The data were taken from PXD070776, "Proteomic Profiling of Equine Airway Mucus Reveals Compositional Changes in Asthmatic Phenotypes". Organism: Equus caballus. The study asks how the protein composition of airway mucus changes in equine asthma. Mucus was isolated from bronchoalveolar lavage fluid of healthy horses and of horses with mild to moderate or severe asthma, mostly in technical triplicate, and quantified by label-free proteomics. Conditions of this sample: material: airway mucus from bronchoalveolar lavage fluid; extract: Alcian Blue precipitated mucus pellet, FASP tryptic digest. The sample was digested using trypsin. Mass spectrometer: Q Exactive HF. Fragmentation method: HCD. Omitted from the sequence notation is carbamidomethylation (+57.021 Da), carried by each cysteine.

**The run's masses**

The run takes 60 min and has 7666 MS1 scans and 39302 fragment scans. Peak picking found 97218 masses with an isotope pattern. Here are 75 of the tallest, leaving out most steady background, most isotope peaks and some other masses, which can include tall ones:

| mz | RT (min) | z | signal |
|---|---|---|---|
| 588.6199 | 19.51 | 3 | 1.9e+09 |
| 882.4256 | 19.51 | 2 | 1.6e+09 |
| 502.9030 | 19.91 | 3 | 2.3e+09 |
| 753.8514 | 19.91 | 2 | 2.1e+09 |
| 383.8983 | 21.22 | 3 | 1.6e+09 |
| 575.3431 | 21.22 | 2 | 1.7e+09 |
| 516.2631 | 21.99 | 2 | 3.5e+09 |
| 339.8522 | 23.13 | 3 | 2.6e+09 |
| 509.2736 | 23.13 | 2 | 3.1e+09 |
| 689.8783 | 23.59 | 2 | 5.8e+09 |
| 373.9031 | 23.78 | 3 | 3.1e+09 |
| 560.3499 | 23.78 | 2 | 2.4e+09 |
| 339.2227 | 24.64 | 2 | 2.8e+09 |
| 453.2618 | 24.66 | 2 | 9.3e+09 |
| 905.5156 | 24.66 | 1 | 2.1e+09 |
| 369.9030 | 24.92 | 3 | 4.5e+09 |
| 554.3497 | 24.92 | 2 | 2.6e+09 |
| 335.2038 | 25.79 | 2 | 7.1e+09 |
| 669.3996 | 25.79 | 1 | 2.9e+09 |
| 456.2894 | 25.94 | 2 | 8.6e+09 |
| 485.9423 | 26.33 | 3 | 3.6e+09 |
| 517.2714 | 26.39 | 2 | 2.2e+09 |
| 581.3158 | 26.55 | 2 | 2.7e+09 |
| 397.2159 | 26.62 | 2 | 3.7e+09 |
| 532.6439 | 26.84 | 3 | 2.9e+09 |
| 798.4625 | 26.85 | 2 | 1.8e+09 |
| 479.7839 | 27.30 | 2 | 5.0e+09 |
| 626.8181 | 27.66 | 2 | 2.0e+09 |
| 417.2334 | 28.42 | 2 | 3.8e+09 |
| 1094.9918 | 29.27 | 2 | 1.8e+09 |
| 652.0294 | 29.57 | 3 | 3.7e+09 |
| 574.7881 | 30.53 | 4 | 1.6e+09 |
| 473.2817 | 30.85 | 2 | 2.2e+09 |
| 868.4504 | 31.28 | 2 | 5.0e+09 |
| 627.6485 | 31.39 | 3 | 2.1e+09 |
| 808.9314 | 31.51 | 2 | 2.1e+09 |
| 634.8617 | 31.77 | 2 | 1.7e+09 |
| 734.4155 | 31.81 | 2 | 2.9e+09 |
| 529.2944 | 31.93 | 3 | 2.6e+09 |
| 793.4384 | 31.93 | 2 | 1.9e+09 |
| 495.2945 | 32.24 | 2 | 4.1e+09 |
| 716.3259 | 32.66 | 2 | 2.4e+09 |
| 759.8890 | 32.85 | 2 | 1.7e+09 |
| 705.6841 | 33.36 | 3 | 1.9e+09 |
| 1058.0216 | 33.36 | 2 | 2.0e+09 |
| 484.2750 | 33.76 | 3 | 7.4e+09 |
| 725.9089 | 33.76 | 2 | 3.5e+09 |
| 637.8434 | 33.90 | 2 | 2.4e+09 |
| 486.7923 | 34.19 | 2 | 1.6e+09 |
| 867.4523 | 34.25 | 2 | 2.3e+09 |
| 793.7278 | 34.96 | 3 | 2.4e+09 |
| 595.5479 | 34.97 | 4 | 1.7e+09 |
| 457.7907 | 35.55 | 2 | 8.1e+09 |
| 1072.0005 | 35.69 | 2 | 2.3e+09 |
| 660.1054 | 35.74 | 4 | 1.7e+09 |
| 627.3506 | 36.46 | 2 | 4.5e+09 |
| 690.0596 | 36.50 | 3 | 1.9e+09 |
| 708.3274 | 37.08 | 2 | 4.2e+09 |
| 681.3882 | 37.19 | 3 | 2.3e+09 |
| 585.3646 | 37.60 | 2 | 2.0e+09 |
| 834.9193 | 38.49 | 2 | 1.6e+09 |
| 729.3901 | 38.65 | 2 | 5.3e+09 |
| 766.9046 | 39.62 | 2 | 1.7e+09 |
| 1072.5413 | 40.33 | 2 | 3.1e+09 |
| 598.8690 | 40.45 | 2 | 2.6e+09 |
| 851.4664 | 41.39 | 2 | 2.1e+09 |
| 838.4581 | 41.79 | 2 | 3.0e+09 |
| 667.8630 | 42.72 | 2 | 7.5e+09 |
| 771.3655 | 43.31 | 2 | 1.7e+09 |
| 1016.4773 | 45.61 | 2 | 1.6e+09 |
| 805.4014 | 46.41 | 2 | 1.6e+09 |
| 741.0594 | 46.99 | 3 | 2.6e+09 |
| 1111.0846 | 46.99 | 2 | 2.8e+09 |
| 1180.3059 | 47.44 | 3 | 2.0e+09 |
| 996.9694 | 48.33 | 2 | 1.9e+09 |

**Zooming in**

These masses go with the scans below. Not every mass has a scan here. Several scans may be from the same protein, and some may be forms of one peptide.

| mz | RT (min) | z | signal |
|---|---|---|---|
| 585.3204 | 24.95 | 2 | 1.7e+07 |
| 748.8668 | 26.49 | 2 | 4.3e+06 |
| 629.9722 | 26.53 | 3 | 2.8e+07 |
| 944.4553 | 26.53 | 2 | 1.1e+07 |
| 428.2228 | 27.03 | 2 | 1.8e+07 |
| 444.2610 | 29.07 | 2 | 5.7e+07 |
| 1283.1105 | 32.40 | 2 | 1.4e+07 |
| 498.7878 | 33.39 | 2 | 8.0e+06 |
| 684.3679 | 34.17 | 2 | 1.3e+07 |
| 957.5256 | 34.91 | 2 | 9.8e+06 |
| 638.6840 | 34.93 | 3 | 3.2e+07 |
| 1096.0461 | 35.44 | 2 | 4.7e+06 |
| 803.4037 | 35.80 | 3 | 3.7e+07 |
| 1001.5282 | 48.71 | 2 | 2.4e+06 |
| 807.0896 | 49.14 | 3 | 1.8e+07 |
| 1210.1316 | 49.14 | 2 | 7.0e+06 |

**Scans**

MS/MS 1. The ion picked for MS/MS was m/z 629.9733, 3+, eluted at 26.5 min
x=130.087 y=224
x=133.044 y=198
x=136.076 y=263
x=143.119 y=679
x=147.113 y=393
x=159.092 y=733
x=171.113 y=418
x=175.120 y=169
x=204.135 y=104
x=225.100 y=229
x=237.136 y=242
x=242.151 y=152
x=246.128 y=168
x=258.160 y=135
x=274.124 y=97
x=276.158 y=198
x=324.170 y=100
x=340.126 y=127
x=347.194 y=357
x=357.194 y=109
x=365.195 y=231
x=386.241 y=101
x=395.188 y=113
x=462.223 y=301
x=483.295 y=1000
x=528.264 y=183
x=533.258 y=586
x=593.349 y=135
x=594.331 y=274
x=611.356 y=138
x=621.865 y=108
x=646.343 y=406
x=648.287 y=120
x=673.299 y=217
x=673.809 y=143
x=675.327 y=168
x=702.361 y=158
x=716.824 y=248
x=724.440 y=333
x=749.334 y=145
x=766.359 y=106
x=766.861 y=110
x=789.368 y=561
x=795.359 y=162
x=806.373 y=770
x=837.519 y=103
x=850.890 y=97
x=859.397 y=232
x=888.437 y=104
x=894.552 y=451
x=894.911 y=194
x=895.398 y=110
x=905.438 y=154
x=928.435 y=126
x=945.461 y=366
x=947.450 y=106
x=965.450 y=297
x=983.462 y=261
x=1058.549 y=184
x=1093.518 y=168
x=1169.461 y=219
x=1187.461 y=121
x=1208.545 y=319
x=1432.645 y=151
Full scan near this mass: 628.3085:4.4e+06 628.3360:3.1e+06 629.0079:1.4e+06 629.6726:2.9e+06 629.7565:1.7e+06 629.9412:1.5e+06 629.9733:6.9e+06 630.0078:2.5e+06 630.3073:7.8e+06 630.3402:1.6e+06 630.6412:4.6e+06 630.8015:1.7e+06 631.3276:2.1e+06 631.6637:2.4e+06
Peptide candidates:
1) VAWVSHDSTVCLADAEK (prob. 99%)
From: Actin related protein 2/3 complex subunit 1B (ARPC1B, F6RKT2)
Peak labels: 147.113 y1, 276.158 y2, 347.194 y3, 462.223 y4, 533.258 y5, 646.343 y6, 806.373 y7, 905.438 y8, 1093.518 y10, 1208.545 y11, 1432.645 y13, 716.824 y13++, 766.359 y14++, 859.397 y15++, 894.911 y16++, 171.113 b2, 357.194 b3, 983.462 b9, 130.087 y1-NH3, 850.890 y15-NH3++, 965.450 b9-H2O, 143.119 a2, 225.100 internal-SH, 246.128 internal-CL-CO, 274.124 internal-CL, 324.170 internal-VSH, 340.126 internal-SHD, 133.044 imm(C(cam)), 159.092 imm(W), 766.861 y14++ isotope

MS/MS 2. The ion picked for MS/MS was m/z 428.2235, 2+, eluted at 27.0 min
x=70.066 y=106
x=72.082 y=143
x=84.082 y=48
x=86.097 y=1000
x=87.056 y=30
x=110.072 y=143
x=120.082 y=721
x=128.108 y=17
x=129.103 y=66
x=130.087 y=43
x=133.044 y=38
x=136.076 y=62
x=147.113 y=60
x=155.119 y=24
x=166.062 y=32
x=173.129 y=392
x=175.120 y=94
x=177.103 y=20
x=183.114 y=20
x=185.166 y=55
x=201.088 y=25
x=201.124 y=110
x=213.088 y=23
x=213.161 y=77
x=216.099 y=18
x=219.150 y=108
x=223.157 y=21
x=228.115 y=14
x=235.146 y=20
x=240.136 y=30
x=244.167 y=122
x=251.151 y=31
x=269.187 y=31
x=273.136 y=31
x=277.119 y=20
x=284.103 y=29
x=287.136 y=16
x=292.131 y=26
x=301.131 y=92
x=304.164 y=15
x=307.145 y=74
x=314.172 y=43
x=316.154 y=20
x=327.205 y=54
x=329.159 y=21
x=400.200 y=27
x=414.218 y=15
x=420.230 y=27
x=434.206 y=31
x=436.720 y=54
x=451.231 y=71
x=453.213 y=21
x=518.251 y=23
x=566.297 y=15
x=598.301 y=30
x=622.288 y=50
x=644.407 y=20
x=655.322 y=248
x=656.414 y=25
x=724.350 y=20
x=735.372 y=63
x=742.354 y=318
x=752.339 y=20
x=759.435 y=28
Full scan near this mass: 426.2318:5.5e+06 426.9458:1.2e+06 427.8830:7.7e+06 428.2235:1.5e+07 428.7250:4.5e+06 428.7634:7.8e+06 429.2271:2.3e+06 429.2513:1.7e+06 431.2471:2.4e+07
Peptide candidates:
1) LSGFFER (prob. 99%)
From: Adhesion G protein-coupled receptor E5 (ADGRE5, F6T9B3)
Peak labels: 175.120 y1, 304.164 y2, 451.231 y3, 598.301 y4, 655.322 y5, 742.354 y6, 201.124 b2, 287.136 y2-NH3, 434.206 y3-NH3, 724.350 y6-H2O, 183.114 b2-H2O, 240.136 b3-H2O, 173.129 a2, 277.119 internal-FE, 292.131 internal-SGF, 86.097 imm(L/I), 120.082 imm(F)

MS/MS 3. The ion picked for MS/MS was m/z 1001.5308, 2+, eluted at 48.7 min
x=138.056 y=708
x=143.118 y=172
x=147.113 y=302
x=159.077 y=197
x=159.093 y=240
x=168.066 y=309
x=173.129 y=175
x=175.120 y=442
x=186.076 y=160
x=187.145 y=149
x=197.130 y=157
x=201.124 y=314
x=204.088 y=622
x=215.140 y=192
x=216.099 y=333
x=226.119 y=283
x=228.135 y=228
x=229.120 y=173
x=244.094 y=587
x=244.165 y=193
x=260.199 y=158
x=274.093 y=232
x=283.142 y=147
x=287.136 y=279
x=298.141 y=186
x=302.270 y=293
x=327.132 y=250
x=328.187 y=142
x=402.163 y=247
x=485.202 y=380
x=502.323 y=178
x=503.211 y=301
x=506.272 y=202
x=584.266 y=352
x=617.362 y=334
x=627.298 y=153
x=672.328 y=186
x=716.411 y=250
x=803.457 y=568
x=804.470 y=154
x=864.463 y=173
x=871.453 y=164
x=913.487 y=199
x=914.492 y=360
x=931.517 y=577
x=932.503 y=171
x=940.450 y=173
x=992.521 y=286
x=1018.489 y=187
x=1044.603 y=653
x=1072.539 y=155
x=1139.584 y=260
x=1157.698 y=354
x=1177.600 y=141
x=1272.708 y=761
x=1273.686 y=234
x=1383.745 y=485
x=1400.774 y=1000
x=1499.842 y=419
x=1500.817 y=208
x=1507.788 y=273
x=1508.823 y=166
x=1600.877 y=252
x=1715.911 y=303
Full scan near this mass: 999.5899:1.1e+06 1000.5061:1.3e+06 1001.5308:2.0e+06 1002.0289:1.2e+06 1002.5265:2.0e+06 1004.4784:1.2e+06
Peptide candidates:
1) SAQDTVQDLIQSVDELLK (prob. 99%)
From: Adhesion G protein-coupled receptor E5 (ADGRE5, F6T9B3)
Peak labels: 147.113 y1, 260.199 y2, 502.323 y4, 617.362 y5, 716.411 y6, 803.457 y7, 931.517 y8, 1044.603 y9, 1157.698 y10, 1272.708 y11, 1400.774 y12, 1499.842 y13, 1600.877 y14, 1715.911 y15, 159.077 b2, 287.136 b3, 402.163 b4, 503.211 b5, 913.487 y8-H2O, 914.492 y8-NH3, 1383.745 y12-NH3, 485.202 b5-H2O, 584.266 b6-H2O, 940.450 b9-H2O, 992.521 precursor-H2O++, 173.129 internal-TV-CO, 201.124 internal-TV, 216.099 internal-QS, 228.135 internal-VQ, 229.120 internal-DL, 244.094 internal-QD

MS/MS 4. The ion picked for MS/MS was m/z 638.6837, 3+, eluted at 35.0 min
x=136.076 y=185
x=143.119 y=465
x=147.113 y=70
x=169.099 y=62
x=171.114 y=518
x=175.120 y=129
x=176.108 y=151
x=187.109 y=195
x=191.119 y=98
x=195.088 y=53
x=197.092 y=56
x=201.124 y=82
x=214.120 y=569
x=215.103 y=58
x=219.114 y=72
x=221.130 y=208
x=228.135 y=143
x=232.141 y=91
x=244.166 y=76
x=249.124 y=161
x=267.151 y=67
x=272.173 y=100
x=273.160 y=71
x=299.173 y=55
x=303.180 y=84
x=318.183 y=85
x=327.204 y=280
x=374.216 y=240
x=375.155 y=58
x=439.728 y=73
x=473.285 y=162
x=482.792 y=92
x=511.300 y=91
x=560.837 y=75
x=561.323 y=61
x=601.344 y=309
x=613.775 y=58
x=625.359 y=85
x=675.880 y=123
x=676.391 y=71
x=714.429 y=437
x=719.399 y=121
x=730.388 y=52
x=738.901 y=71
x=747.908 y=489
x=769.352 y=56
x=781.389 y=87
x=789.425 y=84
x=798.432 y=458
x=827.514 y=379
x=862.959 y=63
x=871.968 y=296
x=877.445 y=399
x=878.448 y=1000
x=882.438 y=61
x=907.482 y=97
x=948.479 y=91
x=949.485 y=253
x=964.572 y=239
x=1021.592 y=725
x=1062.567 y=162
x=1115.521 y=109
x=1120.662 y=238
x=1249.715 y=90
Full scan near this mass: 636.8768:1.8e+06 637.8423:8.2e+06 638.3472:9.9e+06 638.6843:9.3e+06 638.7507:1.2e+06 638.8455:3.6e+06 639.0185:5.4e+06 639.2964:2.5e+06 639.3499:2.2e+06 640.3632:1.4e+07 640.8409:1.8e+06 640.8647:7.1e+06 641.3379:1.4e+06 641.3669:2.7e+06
Peptide candidates:
1) VAFTGSTEVGHLIQVAAGR via the M+1 peak (prob. 99%)
From: Aldehyde dehydrogenase, mitochondrial (ALDH2, P12762)
Peak labels: 175.120 y1, 232.141 y2, 303.180 y3, 374.216 y4, 473.285 y5, 601.344 y6, 714.429 y7, 827.514 y8, 964.572 y9, 482.792 y9++, 1021.592 y10, 511.300 y10++, 1120.662 y11, 560.837 y11++, 1249.715 y12, 625.359 y12++, 675.880 y13++, 719.399 y14++, 747.908 y15++, 798.432 y16++, 871.968 y17++, 907.482 y18++, 171.114 b2, 318.183 b3, 738.901 y15-H2O++, 789.425 y16-H2O++, 862.959 y17-H2O++, 143.119 a2, 191.119 internal-AF-CO, 195.088 internal-GH, 219.114 internal-AF, 221.130 internal-FT-CO, 228.135 internal-QV, 249.124 internal-FT, 299.173 internal-QVA, 375.155 internal-GSTE

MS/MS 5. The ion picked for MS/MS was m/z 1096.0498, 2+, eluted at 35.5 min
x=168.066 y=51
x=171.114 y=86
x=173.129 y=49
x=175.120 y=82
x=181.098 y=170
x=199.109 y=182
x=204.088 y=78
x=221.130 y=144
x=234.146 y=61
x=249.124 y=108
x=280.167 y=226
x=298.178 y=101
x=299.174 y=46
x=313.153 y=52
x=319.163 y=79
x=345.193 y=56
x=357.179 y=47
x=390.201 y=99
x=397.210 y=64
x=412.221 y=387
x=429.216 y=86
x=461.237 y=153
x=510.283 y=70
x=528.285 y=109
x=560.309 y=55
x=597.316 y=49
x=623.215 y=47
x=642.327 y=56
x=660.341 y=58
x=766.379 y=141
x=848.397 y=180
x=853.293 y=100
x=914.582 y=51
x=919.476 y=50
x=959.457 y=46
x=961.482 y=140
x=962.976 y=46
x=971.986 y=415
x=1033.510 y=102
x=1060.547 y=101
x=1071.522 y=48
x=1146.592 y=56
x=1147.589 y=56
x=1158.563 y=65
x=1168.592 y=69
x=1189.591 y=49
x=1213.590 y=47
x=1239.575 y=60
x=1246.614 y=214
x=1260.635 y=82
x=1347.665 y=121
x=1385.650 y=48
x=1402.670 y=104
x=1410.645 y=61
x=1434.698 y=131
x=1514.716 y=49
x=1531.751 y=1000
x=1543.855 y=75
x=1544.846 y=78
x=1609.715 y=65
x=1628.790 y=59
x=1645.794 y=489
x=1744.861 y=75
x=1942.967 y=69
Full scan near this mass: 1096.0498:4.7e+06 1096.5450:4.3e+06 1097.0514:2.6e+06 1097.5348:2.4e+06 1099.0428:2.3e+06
Peptide candidates:
1) TFPTVNPSTGEVICQVAAGDK (prob. 99%)
From: Aldehyde dehydrogenase, mitochondrial (ALDH2, P12762)
Peak labels: 319.163 y3, 390.201 y4, 461.237 y5, 560.309 y6, 848.397 y8, 961.482 y9, 1060.547 y10, 1189.591 y11, 1246.614 y12, 1347.665 y13, 1434.698 y14, 1531.751 y15, 766.379 y15++, 1645.794 y16, 1744.861 y17, 1942.967 y19, 971.986 y19++, 249.124 b2, 660.341 b6, 1514.716 y15-NH3, 962.976 y19-H2O++, 429.216 b4-H2O, 528.285 b5-H2O, 642.327 b6-H2O, 1213.590 b12-NH3, 221.130 a2, 171.114 internal-VA, 181.098 internal-PT-H2O, 199.109 internal-PT, 280.167 internal-PTV-H2O, 298.178 internal-PTV, 299.174 internal-QVA, 412.221 internal-PTVN

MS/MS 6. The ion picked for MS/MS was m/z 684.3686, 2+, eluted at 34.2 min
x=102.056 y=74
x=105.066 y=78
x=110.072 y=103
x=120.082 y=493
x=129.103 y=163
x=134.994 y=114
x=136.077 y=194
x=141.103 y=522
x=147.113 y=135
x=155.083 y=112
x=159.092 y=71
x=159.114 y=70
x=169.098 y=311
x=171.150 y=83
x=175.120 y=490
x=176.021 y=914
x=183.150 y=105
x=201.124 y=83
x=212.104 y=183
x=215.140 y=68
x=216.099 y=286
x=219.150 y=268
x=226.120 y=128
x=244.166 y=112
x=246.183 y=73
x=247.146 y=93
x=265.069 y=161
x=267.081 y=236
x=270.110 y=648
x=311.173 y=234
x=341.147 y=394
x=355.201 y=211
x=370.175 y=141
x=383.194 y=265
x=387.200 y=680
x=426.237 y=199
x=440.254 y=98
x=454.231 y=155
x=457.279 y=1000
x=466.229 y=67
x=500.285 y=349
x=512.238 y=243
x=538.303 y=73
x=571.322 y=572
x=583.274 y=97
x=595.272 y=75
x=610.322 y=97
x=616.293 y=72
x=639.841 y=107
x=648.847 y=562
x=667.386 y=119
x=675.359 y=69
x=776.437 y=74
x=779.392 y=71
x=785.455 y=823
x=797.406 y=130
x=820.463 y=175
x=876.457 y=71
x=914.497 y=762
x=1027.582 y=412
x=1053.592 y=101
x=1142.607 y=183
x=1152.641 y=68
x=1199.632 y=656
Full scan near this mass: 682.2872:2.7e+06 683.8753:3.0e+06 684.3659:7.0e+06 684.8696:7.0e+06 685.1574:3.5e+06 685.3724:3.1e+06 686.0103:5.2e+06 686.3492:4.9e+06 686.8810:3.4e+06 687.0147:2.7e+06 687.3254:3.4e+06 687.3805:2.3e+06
Peptide candidates:
1) APGDLETLALPDR (prob. 99%)
From: Adhesion G protein-coupled receptor E5 (ADGRE5, F6T9B3)
Peak labels: 175.120 y1, 387.200 y3, 500.285 y4, 571.322 y5, 785.455 y7, 914.497 y8, 1027.582 y9, 1142.607 y10, 1199.632 y11, 648.847 y12++, 169.098 b2, 226.120 b3, 341.147 b4, 454.231 b5, 583.274 b6, 797.406 b8, 370.175 y3-NH3, 667.386 y6-NH3, 639.841 y12-H2O++, 779.392 b8-H2O, 141.103 a2, 426.237 a5, 675.359 precursor-H2O++, 155.083 internal-PG, 215.140 internal-TL, 270.110 internal-PGD, 383.194 internal-PGDL, 512.238 internal-PGDLE, 102.056 imm(E)

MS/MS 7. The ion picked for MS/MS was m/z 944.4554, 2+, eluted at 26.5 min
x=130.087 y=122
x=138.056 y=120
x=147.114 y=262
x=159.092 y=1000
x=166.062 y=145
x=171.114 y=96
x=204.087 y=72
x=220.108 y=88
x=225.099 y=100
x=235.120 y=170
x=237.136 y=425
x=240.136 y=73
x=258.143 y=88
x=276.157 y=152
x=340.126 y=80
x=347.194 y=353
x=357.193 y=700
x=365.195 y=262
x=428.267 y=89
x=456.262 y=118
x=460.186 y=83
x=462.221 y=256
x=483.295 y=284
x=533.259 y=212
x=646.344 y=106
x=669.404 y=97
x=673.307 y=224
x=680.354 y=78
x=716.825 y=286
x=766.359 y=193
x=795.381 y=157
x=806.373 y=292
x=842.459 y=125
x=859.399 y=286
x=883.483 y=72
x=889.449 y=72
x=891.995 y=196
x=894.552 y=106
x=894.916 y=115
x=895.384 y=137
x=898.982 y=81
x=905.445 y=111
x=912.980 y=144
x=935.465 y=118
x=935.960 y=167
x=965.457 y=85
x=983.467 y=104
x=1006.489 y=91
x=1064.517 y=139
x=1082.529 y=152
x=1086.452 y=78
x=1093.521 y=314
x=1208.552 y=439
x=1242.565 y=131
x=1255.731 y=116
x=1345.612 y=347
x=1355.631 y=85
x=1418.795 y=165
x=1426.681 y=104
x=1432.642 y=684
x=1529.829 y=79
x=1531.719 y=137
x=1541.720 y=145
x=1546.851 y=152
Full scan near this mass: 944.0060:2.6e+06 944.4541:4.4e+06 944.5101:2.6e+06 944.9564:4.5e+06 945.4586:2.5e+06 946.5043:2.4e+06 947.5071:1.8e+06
Same neutral mass as scan 1, in a different charge state and at about the same time. Recurring here: scan 1's y8, y10, y11, y13, y13++, y14++, y15++ and y16++.
Peptide candidates:
1) VAWVSHDSTVCLADAEK (prob. 99%)
From: Actin related protein 2/3 complex subunit 1B (ARPC1B, F6RKT2)
Peak labels: 147.114 y1, 276.157 y2, 347.194 y3, 462.221 y4, 533.259 y5, 646.344 y6, 806.373 y7, 905.445 y8, 1006.489 y9, 1093.521 y10, 1208.552 y11, 1345.612 y12, 673.307 y12++, 1432.642 y13, 716.825 y13++, 1531.719 y14, 766.359 y14++, 859.399 y15++, 894.916 y16++, 171.114 b2, 357.193 b3, 456.262 b4, 680.354 b6, 795.381 b7, 983.467 b9, 1082.529 b10, 1242.565 b11, 1426.681 b13, 1541.720 b14, 130.087 y1-NH3, 258.143 y2-H2O, 965.457 b9-H2O, 1064.517 b10-H2O, 428.267 a4, 225.099 internal-SH, 340.126 internal-SHD, 460.186 internal-CLAD, 159.092 imm(W)

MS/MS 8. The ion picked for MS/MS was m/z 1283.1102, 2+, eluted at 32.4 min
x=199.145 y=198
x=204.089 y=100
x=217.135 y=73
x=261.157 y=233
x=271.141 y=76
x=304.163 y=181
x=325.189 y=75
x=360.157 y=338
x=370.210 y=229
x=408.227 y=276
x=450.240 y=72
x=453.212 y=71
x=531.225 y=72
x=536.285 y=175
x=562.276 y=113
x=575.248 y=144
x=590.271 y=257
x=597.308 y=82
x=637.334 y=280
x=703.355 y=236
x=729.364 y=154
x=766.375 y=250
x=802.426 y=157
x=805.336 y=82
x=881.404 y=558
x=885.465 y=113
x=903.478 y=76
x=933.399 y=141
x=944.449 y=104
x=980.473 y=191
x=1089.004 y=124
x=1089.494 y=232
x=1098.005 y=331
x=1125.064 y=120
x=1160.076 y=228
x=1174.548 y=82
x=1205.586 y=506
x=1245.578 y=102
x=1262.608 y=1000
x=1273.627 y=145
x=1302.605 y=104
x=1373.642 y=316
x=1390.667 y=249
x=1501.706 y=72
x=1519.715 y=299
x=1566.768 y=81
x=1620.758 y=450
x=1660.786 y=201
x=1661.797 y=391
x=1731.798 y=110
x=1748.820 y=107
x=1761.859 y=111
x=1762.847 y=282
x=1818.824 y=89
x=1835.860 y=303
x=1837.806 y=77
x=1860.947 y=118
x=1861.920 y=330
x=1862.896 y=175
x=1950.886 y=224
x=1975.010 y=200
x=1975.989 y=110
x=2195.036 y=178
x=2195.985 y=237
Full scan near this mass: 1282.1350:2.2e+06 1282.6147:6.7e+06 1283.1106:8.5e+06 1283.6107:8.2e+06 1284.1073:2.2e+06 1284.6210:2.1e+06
Peptide candidates:
1) VVGNPFDSQTEQGPQVDETQFNK via the M+1 peak (prob. 99%)
From: Aldehyde dehydrogenase, mitochondrial (ALDH2, P12762)
Peak labels: 261.157 y2, 408.227 y3, 536.285 y4, 637.334 y5, 766.375 y6, 881.404 y7, 980.473 y8, 1205.586 y10, 1262.608 y11, 1390.667 y12, 1519.715 y13, 1620.758 y14, 1748.820 y15, 1835.860 y16, 1950.886 y17, 1098.005 y19++, 199.145 b2, 370.210 b4, 729.364 b7, 944.449 b9, 1174.548 b11, 1302.605 b12, 1245.578 y11-NH3, 1373.642 y12-NH3, 1501.706 y13-H2O, 1731.798 y15-NH3, 1818.824 y16-NH3, 1089.004 y19-H2O++, 1089.494 y19-NH3++, 450.240 b5-NH3, 597.308 b6-NH3, 271.141 internal-VGN, 325.189 internal-PQV, 360.157 internal-PFD, 575.248 internal-PFDSQ

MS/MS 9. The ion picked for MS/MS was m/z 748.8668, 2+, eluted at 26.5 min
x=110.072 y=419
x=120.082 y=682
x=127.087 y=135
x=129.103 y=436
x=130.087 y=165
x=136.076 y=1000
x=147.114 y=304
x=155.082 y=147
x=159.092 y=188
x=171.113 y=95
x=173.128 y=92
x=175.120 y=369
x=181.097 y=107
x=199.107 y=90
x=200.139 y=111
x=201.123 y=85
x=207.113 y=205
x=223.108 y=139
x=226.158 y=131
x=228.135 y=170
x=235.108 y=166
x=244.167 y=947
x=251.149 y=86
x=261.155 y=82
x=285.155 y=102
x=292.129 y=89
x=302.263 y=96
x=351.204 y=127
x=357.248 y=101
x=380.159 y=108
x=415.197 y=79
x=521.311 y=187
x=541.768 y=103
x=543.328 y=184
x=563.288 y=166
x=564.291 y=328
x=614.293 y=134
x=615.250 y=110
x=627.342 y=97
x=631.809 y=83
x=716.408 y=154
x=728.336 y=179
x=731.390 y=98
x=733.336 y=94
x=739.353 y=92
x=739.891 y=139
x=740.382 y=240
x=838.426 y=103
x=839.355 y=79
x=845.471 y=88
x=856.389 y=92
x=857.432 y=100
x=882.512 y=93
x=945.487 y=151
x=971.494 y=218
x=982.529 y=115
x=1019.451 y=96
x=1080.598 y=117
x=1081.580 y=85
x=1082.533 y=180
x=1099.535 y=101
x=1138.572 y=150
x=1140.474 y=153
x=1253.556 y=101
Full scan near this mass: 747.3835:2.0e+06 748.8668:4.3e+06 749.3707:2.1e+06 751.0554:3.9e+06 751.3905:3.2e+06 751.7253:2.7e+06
Peptide candidates:
1) FSYQNSEFHIPK (prob. 99%)
From: Low affinity immunoglobulin gamma Fc region receptor III-A (LOC100051526, F7DJH2)
Peak labels: 147.114 y1, 244.167 y2, 357.248 y3, 971.494 y8, 1099.535 y9, 631.809 y10++, 235.108 b2, 1140.474 b9, 1253.556 b10, 129.103 y1-H2O, 130.087 y1-NH3, 1082.533 y9-NH3, 541.768 y9-NH3++, 380.159 b3-H2O, 207.113 a2, 251.149 internal-HI, 292.129 internal-YQ, 110.072 imm(H), 120.082 imm(F), 136.076 imm(Y)

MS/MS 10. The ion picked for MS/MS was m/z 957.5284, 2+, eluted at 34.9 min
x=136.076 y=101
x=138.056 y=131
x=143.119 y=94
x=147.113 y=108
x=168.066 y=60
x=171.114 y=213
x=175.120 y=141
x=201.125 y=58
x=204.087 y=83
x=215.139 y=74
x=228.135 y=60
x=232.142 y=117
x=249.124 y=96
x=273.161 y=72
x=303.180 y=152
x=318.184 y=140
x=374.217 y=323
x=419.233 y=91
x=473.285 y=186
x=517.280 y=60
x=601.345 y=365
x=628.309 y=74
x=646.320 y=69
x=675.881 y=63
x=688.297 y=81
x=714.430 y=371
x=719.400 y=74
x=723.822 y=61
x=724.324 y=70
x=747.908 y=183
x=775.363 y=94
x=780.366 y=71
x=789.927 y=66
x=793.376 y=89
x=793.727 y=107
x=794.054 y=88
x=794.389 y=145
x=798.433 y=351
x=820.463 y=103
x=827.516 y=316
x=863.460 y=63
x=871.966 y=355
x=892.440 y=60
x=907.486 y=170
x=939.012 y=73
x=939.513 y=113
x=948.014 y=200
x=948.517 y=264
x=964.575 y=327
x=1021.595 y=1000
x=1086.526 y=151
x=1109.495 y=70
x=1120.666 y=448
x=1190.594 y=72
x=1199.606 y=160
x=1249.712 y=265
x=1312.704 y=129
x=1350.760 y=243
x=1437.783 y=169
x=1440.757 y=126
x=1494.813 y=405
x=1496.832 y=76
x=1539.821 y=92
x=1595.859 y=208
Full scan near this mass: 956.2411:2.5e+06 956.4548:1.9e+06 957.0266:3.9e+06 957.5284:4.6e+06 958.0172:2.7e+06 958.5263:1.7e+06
Peptide candidates:
1) VAFTGSTEVGHLIQVAAGR via the M+1 peak (prob. 99%)
From: Aldehyde dehydrogenase, mitochondrial (ALDH2, P12762)
Peak labels: 175.120 y1, 232.142 y2, 303.180 y3, 374.217 y4, 473.285 y5, 601.345 y6, 714.430 y7, 827.516 y8, 964.575 y9, 1021.595 y10, 1120.666 y11, 1249.712 y12, 1350.760 y13, 675.881 y13++, 1437.783 y14, 719.400 y14++, 1494.813 y15, 747.908 y15++, 1595.859 y16, 798.433 y16++, 871.966 y17++, 907.486 y18++, 171.114 b2, 318.184 b3, 419.233 b4, 793.376 b8, 892.440 b9, 1086.526 b11, 1199.606 b12, 1312.704 b13, 1440.757 b14, 1539.821 b15, 789.927 y16-NH3++, 863.460 y17-NH3++, 646.320 b7-H2O, 775.363 b8-H2O, 143.119 a2, 948.014 precursor-H2O++, 948.517 precursor-NH3++, 228.135 internal-QV, 249.124 internal-FT

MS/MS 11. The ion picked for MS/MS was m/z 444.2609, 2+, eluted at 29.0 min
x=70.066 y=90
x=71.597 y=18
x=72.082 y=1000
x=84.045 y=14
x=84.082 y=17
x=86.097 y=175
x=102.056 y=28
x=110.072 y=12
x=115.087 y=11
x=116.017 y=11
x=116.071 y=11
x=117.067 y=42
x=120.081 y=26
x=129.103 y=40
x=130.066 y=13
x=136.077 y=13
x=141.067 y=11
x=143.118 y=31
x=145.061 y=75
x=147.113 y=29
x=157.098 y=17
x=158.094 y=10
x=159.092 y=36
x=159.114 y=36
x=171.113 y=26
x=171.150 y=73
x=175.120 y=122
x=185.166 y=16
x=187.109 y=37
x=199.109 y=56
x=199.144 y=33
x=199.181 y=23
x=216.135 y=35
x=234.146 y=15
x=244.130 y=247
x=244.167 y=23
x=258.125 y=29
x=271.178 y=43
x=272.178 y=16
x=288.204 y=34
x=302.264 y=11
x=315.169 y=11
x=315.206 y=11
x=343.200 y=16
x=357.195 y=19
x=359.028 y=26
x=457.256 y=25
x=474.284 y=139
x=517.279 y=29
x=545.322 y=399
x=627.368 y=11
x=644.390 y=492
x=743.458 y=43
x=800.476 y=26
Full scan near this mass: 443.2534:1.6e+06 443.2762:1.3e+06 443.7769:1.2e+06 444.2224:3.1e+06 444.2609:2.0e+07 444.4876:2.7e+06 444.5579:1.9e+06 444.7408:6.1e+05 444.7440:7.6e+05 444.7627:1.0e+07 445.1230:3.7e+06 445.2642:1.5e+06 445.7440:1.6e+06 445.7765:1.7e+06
Peptide candidates: unassigned

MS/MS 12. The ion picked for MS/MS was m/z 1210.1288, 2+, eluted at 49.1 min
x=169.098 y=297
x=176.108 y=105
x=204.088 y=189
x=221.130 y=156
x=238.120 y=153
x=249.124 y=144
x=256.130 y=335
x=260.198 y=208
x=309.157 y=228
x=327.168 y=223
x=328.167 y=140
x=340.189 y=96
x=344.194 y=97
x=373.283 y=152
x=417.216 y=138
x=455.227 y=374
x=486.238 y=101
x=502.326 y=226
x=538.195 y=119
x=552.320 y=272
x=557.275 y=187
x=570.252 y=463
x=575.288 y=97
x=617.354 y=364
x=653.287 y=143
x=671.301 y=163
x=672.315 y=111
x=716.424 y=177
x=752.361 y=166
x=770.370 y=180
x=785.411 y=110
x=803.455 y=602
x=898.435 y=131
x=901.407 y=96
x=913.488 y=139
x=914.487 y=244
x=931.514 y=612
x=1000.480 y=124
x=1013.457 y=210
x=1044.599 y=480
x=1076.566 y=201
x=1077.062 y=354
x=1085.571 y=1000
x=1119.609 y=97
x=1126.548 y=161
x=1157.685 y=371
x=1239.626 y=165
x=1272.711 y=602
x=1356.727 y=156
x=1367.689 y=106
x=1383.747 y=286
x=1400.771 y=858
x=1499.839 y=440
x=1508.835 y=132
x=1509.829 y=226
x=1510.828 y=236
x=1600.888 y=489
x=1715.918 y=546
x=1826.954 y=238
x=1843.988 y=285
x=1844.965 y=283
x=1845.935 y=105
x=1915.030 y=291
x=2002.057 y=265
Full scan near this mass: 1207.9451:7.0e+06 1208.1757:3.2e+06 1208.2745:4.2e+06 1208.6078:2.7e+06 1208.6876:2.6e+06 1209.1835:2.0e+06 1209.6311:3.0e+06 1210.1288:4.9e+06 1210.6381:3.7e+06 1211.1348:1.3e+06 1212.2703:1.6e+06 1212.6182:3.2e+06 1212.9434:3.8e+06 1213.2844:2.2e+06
Peptide candidates:
1) FTPASAQDTVQDLIQSVDELLK via the M+1 peak (prob. 99%)
From: Adhesion G protein-coupled receptor E5 (ADGRE5, F6T9B3)
Peak labels: 260.198 y2, 373.283 y3, 502.326 y4, 617.354 y5, 716.424 y6, 803.455 y7, 931.514 y8, 1044.599 y9, 1157.685 y10, 1272.711 y11, 1400.771 y12, 1499.839 y13, 1600.888 y14, 1715.918 y15, 1843.988 y16, 2002.057 y18, 1085.571 y20++, 249.124 b2, 417.216 b4, 575.288 b6, 914.487 y8-NH3, 1383.747 y12-NH3, 1826.954 y16-NH3, 1076.566 y20-H2O++, 1077.062 y20-NH3++, 328.167 b3-H2O, 486.238 b5-H2O, 557.275 b6-H2O, 901.407 b9-H2O, 1000.480 b10-H2O, 221.130 a2, 169.098 internal-PA, 238.120 internal-PAS-H2O, 256.130 internal-PAS, 327.168 internal-PASA, 455.227 internal-PASAQ, 570.252 internal-PASAQD

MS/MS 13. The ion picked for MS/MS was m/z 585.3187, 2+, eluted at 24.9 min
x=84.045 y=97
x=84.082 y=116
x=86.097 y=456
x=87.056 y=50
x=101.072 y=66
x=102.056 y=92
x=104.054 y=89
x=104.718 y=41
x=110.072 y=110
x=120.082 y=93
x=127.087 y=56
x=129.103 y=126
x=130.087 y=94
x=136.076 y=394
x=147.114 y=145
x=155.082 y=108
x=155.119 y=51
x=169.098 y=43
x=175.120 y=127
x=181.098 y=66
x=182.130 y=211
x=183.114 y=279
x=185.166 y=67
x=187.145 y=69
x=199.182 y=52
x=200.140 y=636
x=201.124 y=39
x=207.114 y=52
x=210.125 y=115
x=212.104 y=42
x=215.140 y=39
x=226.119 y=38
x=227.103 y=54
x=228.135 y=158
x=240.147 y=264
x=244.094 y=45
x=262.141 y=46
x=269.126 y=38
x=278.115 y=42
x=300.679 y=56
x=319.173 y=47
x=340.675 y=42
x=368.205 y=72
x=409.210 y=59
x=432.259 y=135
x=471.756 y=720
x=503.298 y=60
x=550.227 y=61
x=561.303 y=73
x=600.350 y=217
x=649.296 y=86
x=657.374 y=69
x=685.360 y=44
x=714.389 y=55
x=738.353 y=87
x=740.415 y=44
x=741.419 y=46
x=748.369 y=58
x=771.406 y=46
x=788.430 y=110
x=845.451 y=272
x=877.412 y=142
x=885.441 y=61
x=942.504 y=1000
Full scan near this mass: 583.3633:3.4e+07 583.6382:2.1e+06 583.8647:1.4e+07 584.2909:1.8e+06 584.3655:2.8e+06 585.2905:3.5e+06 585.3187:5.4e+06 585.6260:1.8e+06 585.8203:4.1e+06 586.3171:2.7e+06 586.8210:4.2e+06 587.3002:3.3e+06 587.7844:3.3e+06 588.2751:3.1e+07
Peptide candidates: no reliable match

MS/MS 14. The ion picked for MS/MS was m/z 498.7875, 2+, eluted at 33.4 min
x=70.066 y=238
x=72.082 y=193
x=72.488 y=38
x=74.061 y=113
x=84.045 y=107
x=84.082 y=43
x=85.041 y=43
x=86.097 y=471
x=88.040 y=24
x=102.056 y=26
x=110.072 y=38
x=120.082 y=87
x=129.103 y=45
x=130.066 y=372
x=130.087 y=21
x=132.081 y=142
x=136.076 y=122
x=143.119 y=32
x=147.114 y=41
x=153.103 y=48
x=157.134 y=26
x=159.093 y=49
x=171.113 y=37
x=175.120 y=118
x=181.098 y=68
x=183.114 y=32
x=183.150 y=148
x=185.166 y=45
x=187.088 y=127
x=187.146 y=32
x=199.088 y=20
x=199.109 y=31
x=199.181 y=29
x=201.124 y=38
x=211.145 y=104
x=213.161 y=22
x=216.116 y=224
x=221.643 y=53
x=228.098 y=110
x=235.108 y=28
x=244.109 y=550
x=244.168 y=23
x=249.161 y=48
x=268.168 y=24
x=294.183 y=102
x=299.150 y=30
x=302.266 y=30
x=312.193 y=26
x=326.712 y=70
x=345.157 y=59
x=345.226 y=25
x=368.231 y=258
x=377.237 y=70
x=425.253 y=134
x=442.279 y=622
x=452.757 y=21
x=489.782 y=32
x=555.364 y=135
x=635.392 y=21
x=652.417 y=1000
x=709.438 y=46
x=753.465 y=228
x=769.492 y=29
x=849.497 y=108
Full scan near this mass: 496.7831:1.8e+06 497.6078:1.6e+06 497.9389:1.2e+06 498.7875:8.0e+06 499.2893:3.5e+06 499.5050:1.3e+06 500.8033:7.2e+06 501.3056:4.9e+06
Peptide candidates:
1) GWTPLPGLR (prob. 99%)
From: Adhesion G protein-coupled receptor E5 (ADGRE5, F6T9B3)
Peak labels: 175.120 y1, 345.226 y3, 442.279 y4, 221.643 y4++, 555.364 y5, 652.417 y6, 326.712 y6++, 753.465 y7, 377.237 y7++, 244.109 b2, 345.157 b3, 425.253 y4-NH3, 635.392 y6-NH3, 368.231 y7-H2O++, 216.116 a2, 489.782 precursor-H2O++, 143.119 internal-GL-CO, 171.113 internal-GL, 181.098 internal-TP-H2O, 183.150 internal-PL-CO, 199.109 internal-TP, 211.145 internal-PL, 268.168 internal-LPG, 294.183 internal-TPL-H2O, 312.193 internal-TPL, 70.066 imm(P), 74.061 imm(T), 86.097 imm(L/I), 159.093 imm(W)

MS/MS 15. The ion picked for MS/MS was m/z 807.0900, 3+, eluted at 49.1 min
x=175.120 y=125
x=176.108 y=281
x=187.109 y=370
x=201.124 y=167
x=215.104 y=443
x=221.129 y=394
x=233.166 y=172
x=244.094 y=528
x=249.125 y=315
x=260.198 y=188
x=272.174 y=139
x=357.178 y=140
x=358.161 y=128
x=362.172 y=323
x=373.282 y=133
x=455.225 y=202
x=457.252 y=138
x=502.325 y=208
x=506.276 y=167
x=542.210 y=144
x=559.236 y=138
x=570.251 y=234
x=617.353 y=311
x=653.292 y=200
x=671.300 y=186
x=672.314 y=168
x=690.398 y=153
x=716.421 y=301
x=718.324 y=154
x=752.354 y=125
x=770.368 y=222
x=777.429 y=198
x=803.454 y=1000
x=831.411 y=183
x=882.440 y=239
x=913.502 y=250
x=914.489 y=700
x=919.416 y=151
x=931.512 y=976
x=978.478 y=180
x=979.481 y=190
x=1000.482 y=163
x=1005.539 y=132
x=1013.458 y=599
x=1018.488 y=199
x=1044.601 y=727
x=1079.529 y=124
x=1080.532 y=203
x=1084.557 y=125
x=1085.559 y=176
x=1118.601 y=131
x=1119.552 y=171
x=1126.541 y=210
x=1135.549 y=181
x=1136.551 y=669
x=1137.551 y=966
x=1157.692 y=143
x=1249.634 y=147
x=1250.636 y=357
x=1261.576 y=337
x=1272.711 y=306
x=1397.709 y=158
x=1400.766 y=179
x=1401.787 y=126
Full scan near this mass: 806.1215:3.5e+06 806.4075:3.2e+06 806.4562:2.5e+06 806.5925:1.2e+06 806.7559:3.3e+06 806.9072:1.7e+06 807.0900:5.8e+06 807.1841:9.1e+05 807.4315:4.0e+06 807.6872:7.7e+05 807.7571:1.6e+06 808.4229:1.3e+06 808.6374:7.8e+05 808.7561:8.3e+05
Peptide candidates:
1) FTPASAQDTVQDLIQSVDELLK via the M+1 peak (prob. 99%)
From: Adhesion G protein-coupled receptor E5 (ADGRE5, F6T9B3)
Peak labels: 260.198 y2, 373.282 y3, 502.325 y4, 617.353 y5, 716.421 y6, 803.454 y7, 931.512 y8, 1044.601 y9, 1157.692 y10, 1272.711 y11, 1400.766 y12, 249.125 b2, 919.416 b9, 1018.488 b10, 1261.576 b12, 913.502 y8-H2O, 914.489 y8-NH3, 457.252 y8-H2O++, 1000.482 b10-H2O, 221.129 a2, 187.109 internal-SV, 201.124 internal-TV, 215.104 internal-VD, 244.094 internal-QD, 357.178 internal-QDL, 358.161 internal-DEL, 455.225 internal-PASAQ, 570.251 internal-PASAQD

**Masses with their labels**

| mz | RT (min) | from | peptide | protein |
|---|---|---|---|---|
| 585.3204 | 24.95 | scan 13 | not assigned | - |
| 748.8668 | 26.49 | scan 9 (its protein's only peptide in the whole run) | FSYQNSEFHIPK | Low affinity immunoglobulin gamma Fc region receptor III-A (F7DJH2) (rests on one peptide) |
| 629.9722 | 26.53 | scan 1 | VAWVSHDSTVCLADAEK | ARPC1B |
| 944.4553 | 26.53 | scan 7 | VAWVSHDSTVCLADAEK | ARPC1B |
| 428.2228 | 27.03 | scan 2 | LSGFFER | ADGRE5 |
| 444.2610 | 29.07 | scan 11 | not assigned | - |
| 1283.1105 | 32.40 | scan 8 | VVGNPFDSQTEQGPQVDETQFNK via the M+1 peak | ALDH2 |
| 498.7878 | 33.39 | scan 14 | GWTPLPGLR | ADGRE5 |
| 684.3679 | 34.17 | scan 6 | APGDLETLALPDR | ADGRE5 |
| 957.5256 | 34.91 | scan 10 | VAFTGSTEVGHLIQVAAGR via the M+1 peak | ALDH2 |
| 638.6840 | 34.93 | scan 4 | VAFTGSTEVGHLIQVAAGR via the M+1 peak | ALDH2 |
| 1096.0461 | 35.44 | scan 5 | TFPTVNPSTGEVICQVAAGDK | ALDH2 |
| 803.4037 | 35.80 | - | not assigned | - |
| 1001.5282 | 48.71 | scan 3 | SAQDTVQDLIQSVDELLK | ADGRE5 |
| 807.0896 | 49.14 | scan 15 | FTPASAQDTVQDLIQSVDELLK via the M+1 peak | ADGRE5 |
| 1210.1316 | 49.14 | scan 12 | FTPASAQDTVQDLIQSVDELLK via the M+1 peak | ADGRE5 |

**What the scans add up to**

- Scans 2, 3, 6, 12, 14 and 15: 5 peptides of Adhesion G protein-coupled receptor E5 (ADGRE5, F6T9B3). These scans cover residues 280-288, 315-321 and 329-363 of its 860 residues.
- Scans 4, 5, 8 and 10: 3 peptides of Aldehyde dehydrogenase, mitochondrial (ALDH2, P12762). These scans cover residues 36-56, 241-259 and 330-352 of its 500 residues.